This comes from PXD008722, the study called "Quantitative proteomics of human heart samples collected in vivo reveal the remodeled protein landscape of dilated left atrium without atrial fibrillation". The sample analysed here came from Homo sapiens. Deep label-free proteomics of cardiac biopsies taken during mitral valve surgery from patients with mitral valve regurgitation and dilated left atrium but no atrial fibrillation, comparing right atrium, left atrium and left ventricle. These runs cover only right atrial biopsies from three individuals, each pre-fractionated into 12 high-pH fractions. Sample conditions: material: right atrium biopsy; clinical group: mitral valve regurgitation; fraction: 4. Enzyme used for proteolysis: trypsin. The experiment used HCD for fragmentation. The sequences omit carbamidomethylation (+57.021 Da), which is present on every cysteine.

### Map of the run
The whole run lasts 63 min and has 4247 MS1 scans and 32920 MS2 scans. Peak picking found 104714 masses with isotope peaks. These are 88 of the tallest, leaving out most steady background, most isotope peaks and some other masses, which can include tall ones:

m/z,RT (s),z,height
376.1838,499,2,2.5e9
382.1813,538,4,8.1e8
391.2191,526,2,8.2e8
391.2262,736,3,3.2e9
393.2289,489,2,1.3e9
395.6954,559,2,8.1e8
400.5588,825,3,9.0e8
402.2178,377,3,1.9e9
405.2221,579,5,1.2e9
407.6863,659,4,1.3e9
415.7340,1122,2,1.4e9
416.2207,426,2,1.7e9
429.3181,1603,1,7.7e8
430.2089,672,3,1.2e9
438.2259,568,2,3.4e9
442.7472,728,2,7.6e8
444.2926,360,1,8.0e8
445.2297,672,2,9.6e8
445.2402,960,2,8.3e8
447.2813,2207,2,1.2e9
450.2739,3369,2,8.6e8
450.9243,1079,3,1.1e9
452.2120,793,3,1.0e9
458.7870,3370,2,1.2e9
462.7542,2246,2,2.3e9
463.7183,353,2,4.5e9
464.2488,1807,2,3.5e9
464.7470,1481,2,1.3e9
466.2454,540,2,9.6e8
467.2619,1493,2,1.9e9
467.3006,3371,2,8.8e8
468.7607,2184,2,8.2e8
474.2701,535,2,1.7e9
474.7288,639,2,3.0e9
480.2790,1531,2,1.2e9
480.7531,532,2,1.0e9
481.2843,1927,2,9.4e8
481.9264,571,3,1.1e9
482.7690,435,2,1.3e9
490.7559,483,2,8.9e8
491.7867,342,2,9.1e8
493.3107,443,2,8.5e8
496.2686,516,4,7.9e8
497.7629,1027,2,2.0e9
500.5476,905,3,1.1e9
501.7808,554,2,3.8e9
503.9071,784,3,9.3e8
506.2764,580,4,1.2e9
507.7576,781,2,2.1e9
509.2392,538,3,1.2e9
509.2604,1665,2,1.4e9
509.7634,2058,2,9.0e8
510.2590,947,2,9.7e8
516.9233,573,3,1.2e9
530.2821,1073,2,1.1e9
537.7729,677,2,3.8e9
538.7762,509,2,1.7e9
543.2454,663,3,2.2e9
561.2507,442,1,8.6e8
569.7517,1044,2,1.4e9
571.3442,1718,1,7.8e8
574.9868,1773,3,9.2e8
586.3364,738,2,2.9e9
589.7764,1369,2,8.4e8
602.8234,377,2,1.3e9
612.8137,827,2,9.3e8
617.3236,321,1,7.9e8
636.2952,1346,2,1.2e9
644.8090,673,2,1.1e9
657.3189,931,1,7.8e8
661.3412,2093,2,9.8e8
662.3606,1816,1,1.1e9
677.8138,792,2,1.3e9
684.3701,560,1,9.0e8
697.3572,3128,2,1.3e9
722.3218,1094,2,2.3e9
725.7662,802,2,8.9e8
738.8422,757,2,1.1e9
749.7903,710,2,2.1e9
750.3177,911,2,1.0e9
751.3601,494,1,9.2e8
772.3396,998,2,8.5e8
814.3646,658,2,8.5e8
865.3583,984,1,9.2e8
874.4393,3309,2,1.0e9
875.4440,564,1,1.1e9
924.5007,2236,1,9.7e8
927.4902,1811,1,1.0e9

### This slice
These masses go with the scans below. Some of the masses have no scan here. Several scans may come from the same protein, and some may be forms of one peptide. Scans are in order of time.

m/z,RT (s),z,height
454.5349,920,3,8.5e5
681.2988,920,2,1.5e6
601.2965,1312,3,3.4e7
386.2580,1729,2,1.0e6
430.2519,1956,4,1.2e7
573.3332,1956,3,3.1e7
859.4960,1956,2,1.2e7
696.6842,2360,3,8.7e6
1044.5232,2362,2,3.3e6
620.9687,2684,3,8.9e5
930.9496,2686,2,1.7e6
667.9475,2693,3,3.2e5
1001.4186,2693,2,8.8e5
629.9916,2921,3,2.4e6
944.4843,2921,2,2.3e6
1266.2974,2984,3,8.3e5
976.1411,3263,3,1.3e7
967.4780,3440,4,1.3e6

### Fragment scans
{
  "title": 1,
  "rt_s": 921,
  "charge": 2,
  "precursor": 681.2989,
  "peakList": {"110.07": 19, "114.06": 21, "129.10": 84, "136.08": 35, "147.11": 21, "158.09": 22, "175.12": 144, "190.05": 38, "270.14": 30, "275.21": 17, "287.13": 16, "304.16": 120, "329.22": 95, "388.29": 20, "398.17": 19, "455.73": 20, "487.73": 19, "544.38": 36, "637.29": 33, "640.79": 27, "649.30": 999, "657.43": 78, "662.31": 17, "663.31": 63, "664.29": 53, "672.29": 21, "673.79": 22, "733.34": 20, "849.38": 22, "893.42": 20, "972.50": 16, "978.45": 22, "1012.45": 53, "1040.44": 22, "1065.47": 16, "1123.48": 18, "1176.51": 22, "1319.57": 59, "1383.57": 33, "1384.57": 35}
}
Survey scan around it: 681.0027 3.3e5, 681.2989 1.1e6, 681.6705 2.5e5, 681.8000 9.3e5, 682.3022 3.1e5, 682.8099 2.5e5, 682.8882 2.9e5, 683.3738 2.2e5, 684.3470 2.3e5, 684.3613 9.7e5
Proposed peptides:
#1 SGNEGREFYM[+15.9949]R (0.90)
From: Fibulin-5 (FBLN5, Q9UBX5)
Peak labels: 136.08 = imm Y, 158.09 = y1-NH3+, 175.12 = y1+, 455.73 = y7-CH4SO++, 487.73 = y7++, 649.30 = precursor-CH4SO++, 672.29 = precursor-H2O++, 1012.45 = a9+, 1040.44 = b9+, 1123.48 = b10-CH4SO+

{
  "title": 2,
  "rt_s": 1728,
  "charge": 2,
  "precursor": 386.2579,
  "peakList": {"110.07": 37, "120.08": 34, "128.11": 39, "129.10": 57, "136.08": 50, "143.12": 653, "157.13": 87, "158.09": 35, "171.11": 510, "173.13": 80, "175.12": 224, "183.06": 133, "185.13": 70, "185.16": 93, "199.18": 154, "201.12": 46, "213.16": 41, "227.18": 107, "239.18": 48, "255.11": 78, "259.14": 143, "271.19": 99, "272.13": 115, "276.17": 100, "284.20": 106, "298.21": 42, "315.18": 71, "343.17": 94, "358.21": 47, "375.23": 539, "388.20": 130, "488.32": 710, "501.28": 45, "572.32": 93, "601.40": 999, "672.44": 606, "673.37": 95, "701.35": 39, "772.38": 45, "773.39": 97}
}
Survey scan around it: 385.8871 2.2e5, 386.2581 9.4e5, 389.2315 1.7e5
Proposed peptides:
#1 VALLVTR (0.99)
From: 5-oxoprolinase (OPLAH, O14841)
Peak labels: 143.12 = a2+, 157.13 = internal AL-CO, 158.09 = y1-NH3+, 171.11 = b2+, 173.13 = internal VT-CO, 175.12 = y1+, 185.13 = internal AL, 185.16 = internal LV-CO, 199.18 = internal LL-CO, 201.12 = internal VT, 213.16 = internal LV, 227.18 = internal LL, 259.14 = y2-NH3+, 276.17 = y2+, 284.20 = b3+, 298.21 = internal ALL, 358.21 = y3-NH3+, 375.23 = y3+, 488.32 = y4+, 601.40 = y5+, 672.44 = y6+

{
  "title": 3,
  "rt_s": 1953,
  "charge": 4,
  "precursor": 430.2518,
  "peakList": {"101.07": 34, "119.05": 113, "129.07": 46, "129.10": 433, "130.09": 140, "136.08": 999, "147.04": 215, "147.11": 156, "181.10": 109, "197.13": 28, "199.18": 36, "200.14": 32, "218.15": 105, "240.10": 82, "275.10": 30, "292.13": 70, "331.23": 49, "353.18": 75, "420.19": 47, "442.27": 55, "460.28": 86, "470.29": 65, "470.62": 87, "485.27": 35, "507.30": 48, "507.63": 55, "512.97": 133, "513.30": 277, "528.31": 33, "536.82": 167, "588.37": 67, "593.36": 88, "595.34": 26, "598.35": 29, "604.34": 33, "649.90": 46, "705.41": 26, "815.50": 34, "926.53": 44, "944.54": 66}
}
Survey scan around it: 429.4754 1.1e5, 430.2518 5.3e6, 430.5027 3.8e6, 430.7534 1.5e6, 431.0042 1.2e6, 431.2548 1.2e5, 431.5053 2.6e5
Proposed peptides:
#1 YQQLIKENLKEIAK (0.99)
From: Methylmalonate-semialdehyde/malonate-semialdehyde dehydrogenase [acylating], mitochondrial (ALDH6A1, Q02252)
Peak labels: 101.07 = imm Q, 129.10 = y1-H2O+, 130.09 = y1-NH3+, 136.08 = imm Y, 147.11 = y1+, 200.14 = y2-H2O+, 218.15 = y2+, 275.10 = b2-NH3+, 292.13 = b2+, 331.23 = y3+, 420.19 = b3+, 442.27 = y4-H2O+, 460.28 = y4+, 485.27 = internal IKEN, 528.31 = y9-NH3++, 536.82 = y9++, 588.37 = y5+, 593.36 = y10++, 649.90 = y11++, 705.41 = y12-NH3++, 815.50 = y7+, 926.53 = y8-H2O+, 944.54 = y8+

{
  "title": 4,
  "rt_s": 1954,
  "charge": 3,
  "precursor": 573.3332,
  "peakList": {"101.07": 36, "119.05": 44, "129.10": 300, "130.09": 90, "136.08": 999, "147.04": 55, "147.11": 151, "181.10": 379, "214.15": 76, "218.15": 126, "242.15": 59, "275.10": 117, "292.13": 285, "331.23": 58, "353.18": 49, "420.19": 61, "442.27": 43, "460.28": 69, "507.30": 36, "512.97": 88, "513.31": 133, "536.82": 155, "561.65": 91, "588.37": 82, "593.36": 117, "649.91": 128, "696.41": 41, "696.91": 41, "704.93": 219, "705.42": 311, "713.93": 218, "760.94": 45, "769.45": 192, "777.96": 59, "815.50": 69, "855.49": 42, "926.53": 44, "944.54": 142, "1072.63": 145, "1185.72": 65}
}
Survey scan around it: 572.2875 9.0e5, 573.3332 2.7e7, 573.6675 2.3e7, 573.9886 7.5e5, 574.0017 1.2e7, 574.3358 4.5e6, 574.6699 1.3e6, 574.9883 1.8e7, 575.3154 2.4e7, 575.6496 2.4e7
The same neutral mass as scan 3, at another charge and at about the same time. Shared peaks include scan 3's y3+, y4+, y5+, y7+, y8+, y9++, y10++ and y11++.
Proposed peptides:
#1 YQQLIKENLKEIAK (0.99)
From: Methylmalonate-semialdehyde/malonate-semialdehyde dehydrogenase [acylating], mitochondrial (ALDH6A1, Q02252)
Peak labels: 101.07 = imm Q, 129.10 = y1-H2O+, 130.09 = y1-NH3+, 136.08 = imm Y, 147.11 = y1+, 214.15 = internal QL-CO, 218.15 = y2+, 242.15 = internal QL, 275.10 = b2-NH3+, 292.13 = b2+, 331.23 = y3+, 420.19 = b3+, 442.27 = y4-H2O+, 460.28 = y4+, 536.82 = y9++, 588.37 = y5+, 593.36 = y10++, 649.91 = y11++, 704.93 = y12-H2O++, 705.42 = y12-NH3++, 713.93 = y12++, 769.45 = y13-NH3++, 777.96 = y13++, 815.50 = y7+, 926.53 = y8-H2O+, 944.54 = y8+, 1072.63 = y9+, 1185.72 = y10+

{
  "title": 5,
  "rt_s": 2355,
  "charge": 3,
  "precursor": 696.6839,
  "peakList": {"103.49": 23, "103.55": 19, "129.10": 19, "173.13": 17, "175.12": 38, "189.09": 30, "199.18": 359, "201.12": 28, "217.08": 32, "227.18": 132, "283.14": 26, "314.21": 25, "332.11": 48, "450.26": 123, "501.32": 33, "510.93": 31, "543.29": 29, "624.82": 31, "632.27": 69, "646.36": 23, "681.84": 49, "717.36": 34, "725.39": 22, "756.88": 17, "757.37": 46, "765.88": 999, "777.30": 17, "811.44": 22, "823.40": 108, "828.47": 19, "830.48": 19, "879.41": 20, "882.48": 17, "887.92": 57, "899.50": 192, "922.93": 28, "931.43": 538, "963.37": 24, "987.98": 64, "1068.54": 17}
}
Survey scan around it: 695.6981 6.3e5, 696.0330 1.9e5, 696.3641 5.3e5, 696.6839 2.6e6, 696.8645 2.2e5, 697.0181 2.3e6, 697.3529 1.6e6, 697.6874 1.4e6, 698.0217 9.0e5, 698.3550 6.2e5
Proposed peptides:
#1 LLSEDPANYADAPTEGIRR (0.99)
From: 5-oxoprolinase (OPLAH, O14841)
Peak labels: 173.13 = internal LS-CO, 175.12 = y1+, 189.09 = internal SE-CO, 199.18 = a2+, 201.12 = internal LS, 217.08 = internal SE, 227.18 = b2+, 283.14 = internal PAN, 314.21 = b3+, 332.11 = internal SED, 450.26 = y8++, 501.32 = y4+, 543.29 = y10++, 624.82 = y11++, 632.27 = internal PANYAD, 681.84 = y12++, 717.36 = y13++, 756.88 = y14-H2O++, 757.37 = y14-NH3++, 765.88 = y14++, 811.44 = y7-NH3+, 823.40 = y15++, 828.47 = y7+, 879.41 = y16-NH3++, 882.48 = y8-NH3+, 887.92 = y16++, 899.50 = y8+, 922.93 = y17-NH3++, 931.43 = y17++, 987.98 = y18++, 1068.54 = y10-NH3+

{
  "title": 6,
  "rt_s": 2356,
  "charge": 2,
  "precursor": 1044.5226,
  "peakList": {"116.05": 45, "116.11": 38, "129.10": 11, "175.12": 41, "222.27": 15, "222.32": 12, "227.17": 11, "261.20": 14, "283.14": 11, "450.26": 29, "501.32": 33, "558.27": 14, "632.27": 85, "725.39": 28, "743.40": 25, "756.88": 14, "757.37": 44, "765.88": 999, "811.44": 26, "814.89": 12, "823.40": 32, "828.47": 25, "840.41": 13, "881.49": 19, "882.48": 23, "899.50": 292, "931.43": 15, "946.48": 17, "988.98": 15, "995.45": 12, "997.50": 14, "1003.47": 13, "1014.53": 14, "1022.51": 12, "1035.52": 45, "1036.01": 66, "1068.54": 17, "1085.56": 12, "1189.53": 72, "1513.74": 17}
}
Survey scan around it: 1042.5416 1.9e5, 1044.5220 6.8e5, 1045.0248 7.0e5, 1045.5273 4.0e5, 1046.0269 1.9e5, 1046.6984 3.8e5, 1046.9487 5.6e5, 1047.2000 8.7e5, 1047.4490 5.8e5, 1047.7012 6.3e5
The same neutral mass as scan 5, at another charge and at about the same time. Shared peaks include that scan's b2+, y1+, y4+, y7+, y8+, y14++, y15++ and y17++.
Proposed peptides:
#1 LLSEDPANYADAPTEGIRR (0.99)
From: 5-oxoprolinase (OPLAH, O14841)
Peak labels: 175.12 = y1+, 227.17 = b2+, 283.14 = internal PAN, 501.32 = y4+, 558.27 = b5+, 632.27 = internal PANYAD, 756.88 = y14-H2O++, 757.37 = y14-NH3++, 765.88 = y14++, 811.44 = y7-NH3+, 814.89 = y15-NH3++, 823.40 = y15++, 828.47 = y7+, 840.41 = b8+, 881.49 = y8-H2O+, 882.48 = y8-NH3+, 899.50 = y8+, 931.43 = y17++, 997.50 = y9-NH3+, 1003.47 = b9+, 1014.53 = y9+, 1035.52 = precursor-H2O++, 1036.01 = precursor-NH3++, 1068.54 = y10-NH3+, 1085.56 = y10+, 1189.53 = b11+, 1513.74 = y14-NH3+

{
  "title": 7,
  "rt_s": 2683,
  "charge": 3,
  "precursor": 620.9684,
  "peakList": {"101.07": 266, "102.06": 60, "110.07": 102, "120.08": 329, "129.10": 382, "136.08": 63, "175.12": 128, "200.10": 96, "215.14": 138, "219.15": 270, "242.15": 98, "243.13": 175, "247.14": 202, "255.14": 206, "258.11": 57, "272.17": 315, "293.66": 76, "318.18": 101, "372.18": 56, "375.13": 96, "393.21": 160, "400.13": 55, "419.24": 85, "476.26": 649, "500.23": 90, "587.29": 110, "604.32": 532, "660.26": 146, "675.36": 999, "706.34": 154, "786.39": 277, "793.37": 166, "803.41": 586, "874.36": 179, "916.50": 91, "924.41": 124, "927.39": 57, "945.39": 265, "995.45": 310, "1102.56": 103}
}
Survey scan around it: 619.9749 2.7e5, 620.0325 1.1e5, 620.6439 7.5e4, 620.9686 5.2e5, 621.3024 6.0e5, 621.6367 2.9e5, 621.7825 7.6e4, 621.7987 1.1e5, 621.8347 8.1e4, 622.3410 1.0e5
Proposed peptides:
#1 LEEQCVDALQAQGFPR (0.99)
From: 5-oxoprolinase (OPLAH, O14841)
Peak labels: 101.07 = imm Q, 102.06 = imm E, 120.08 = imm F, 175.12 = y1+, 200.10 = internal QA, 215.14 = a2+, 242.15 = internal LQ, 243.13 = b2+, 255.14 = y2-NH3+, 258.11 = internal EQ, 272.17 = y2+, 372.18 = b3+, 375.13 = internal CVD, 419.24 = y3+, 476.26 = y4+, 500.23 = b4+, 587.29 = y5-NH3+, 604.32 = y5+, 660.26 = b5+, 675.36 = y6+, 786.39 = y7-NH3+, 803.41 = y7+, 874.36 = b7+, 916.50 = y8+, 927.39 = b8-H2O+, 945.39 = b8+, 1102.56 = y10+

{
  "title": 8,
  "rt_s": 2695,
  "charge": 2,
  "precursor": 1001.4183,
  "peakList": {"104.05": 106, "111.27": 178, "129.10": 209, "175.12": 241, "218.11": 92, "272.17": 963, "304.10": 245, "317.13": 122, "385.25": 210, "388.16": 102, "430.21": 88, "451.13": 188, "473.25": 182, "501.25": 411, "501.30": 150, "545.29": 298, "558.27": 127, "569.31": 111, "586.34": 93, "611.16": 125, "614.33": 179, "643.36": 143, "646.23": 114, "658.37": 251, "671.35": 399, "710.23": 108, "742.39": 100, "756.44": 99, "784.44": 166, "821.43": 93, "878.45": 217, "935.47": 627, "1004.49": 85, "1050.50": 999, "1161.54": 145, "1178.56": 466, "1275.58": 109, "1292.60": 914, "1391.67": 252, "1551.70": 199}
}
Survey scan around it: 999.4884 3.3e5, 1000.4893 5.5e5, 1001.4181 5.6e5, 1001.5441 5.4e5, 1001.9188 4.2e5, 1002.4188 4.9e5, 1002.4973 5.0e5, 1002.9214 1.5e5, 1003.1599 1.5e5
Proposed peptides:
#1 GDMM[+15.9949]CVNQN[+0.9840]GGYLCIPR (0.98)
From: Fibulin-5 (FBLN5, Q9UBX5)
Peak labels: 104.05 = imm M, 175.12 = y1+, 272.17 = y2+, 304.10 = b3+, 385.25 = y3+, 451.13 = b4+, 545.29 = y4+, 611.16 = b5+, 646.23 = b6-CH4SO+, 658.37 = y5+, 710.23 = b6+, 821.43 = y6+, 878.45 = y7+, 935.47 = y8+, 1050.50 = y9+, 1161.54 = y10-NH3+, 1178.56 = y10+, 1275.58 = y11-NH3+, 1292.60 = y11+, 1391.67 = y12+, 1551.70 = y13+

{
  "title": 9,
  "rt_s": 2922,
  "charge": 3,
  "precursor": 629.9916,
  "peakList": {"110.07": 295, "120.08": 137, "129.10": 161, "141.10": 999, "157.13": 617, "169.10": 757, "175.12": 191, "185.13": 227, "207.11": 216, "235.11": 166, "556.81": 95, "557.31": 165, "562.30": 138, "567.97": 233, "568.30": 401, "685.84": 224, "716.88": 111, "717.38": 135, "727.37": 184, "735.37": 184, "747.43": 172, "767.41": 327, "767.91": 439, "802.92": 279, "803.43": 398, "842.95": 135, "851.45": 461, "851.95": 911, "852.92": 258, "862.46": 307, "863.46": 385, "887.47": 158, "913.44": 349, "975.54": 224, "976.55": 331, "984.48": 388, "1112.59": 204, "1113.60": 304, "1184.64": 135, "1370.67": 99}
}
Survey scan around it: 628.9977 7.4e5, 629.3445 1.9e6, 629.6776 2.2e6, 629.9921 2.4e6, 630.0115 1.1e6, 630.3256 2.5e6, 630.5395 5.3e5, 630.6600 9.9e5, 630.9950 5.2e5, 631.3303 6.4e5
Proposed peptides:
#1 AISFVGSNKAGEYIFER (0.99)
From: Methylmalonate-semialdehyde/malonate-semialdehyde dehydrogenase [acylating], mitochondrial (ALDH6A1, Q02252)
Peak labels: 120.08 = imm F, 157.13 = a2+, 175.12 = y1+, 185.13 = b2+, 557.31 = b6-H2O+, 685.84 = y12++, 727.37 = y5+, 735.37 = y13++, 887.47 = b9-NH3+, 913.44 = y7+, 984.48 = y8+, 1370.67 = y12+

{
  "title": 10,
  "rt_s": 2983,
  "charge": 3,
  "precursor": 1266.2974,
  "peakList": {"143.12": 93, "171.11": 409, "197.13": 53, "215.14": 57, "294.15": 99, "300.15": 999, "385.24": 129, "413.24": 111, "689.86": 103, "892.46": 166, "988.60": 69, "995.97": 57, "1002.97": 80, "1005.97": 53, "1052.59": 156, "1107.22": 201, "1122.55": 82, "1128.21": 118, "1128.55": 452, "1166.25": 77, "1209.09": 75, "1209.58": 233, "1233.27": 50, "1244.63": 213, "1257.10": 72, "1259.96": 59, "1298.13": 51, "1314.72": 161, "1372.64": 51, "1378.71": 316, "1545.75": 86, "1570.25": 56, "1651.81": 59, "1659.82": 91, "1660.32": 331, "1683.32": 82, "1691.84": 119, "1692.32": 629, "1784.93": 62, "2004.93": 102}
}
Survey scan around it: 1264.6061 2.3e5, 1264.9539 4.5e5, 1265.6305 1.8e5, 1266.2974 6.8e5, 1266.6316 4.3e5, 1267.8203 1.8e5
Proposed peptides:
#1 VAEIPFNSTNKYQ[+0.9840]LSIHETEDPNDNRYLLVM[+15.9949]K at M+1 (0.25)
#2 VAEIPFN[+0.9840]STNKYQLSIHETEDPNDNRYLLVM[+15.9949]K at M+1 (0.20)
#3 VAEIPFNSTNKYQLSIHETEDPNDNRYLLVM[+15.9949]K at M+2 (0.20)
#4 VAEIPFNSTN[+0.9840]KYQLSIHETEDPNDNRYLLVM[+15.9949]K at M+1 (0.20)
Deamidation and a 13C precursor both add about 1 Da.
From: Sodium/potassium-transporting ATPase subunit alpha-3 (ATP1A3, P13637)
Peak labels, taking the likeliest candidate: 143.12 = a2+, 171.11 = b2+, 294.15 = y2+, 300.15 = b3+, 385.24 = a4+, 413.24 = b4+, 689.86 = y11++, 988.60 = y8-CH4SO+, 1052.59 = y8+, 1166.25 = y29+++, 1209.58 = b21++, 1244.63 = precursor-CH4SO+++, 1259.96 = precursor-H2O+++, 1298.13 = y21++, 1314.72 = y11-CH4SO+, 1372.64 = b24++, 1378.71 = y11+, 1570.25 = y26++, 1660.32 = y28-CH4SO++, 1683.32 = y28-H2O++, 1692.32 = y28++

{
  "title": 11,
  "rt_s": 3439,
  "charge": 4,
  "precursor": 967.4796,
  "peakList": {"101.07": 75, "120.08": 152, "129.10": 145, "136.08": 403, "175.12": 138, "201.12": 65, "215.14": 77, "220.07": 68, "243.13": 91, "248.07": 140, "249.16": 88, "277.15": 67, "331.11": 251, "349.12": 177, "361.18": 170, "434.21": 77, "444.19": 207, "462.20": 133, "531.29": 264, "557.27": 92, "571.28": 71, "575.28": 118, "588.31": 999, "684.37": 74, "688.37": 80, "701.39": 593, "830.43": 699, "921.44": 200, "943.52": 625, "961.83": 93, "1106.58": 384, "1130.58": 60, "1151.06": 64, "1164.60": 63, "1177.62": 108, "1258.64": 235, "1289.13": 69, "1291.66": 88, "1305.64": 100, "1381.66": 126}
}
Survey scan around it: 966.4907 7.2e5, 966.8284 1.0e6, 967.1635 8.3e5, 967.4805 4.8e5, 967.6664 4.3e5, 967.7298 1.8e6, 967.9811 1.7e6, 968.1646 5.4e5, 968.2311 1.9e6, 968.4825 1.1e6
Proposed peptides:
#1 CSTILLQGKEQPLDEEMKEAFQNAYLELGGLGER (0.99)
From: Sodium/potassium-transporting ATPase subunit alpha-3 (ATP1A3, P13637)
Peak labels: 101.07 = imm Q, 120.08 = imm F, 136.08 = imm Y, 175.12 = y1+, 215.14 = internal TI, 220.07 = a2+, 243.13 = internal LE, 248.07 = b2+, 249.16 = internal YL-CO, 277.15 = internal YL, 331.11 = b3-H2O+, 349.12 = b3+, 361.18 = y3+, 434.21 = a4+, 444.19 = b4-H2O+, 462.20 = b4+, 531.29 = y5+, 557.27 = b5-H2O+, 571.28 = y6-NH3+, 575.28 = b5+, 588.31 = y6+, 684.37 = y7-NH3+, 688.37 = b6+, 701.39 = y7+, 830.43 = y8+, 921.44 = b16++, 943.52 = y9+, 1106.58 = y10+, 1130.58 = b10+, 1151.06 = b20++, 1177.62 = y11+, 1258.64 = b11+, 1291.66 = y12+

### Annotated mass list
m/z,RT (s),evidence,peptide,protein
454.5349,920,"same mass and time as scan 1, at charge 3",SGNEGREFYM[+15.9949]R,FBLN5
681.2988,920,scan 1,SGNEGREFYM[+15.9949]R,FBLN5
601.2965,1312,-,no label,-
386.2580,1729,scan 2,VALLVTR,OPLAH
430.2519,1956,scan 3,YQQLIKENLKEIAK,ALDH6A1
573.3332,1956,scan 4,YQQLIKENLKEIAK,ALDH6A1
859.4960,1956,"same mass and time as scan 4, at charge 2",YQQLIKENLKEIAK,ALDH6A1
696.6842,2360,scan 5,LLSEDPANYADAPTEGIRR,OPLAH
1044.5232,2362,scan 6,LLSEDPANYADAPTEGIRR,OPLAH
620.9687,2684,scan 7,LEEQCVDALQAQGFPR,OPLAH
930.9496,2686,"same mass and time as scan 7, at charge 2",LEEQCVDALQAQGFPR,OPLAH
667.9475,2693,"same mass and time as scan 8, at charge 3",GDMM[+15.9949]CVNQN[+0.9840]GGYLCIPR,FBLN5
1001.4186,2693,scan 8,GDMM[+15.9949]CVNQN[+0.9840]GGYLCIPR,FBLN5
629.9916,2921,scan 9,AISFVGSNKAGEYIFER,ALDH6A1
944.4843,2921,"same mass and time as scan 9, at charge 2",AISFVGSNKAGEYIFER,ALDH6A1
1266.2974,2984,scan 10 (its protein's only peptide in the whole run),VAEIPFNSTNKYQ[+0.9840]LSIHETEDPNDNRYLLVM[+15.9949]K at M+1 (uncertain),ATP1A3 (rests on one peptide)
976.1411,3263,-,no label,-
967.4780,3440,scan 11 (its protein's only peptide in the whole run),CSTILLQGKEQPLDEEMKEAFQNAYLELGGLGER,ATP1A3 (rests on one peptide)

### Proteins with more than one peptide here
- Scans 1 and 8: 2 peptides of Fibulin-5 (FBLN5, Q9UBX5). These scans cover residues 55-71 and 385-395 of its 448 residues.
- Scans 2, 5, 6 and 7: 3 peptides of 5-oxoprolinase (OPLAH, O14841). These scans cover residues 35-53, 96-102 and 554-569 of its 1288 residues.
- Scans 3, 4 and 9: 2 peptides of Methylmalonate-semialdehyde/malonate-semialdehyde dehydrogenase [acylating], mitochondrial (ALDH6A1, Q02252). These scans cover residues 108-121 and 256-272 of its 535 residues.
- Scans 10 and 11: 2 peptides of Sodium/potassium-transporting ATPase subunit alpha-3 (ATP1A3, P13637). These scans cover residues 467-498 and 508-541 of its 1013 residues.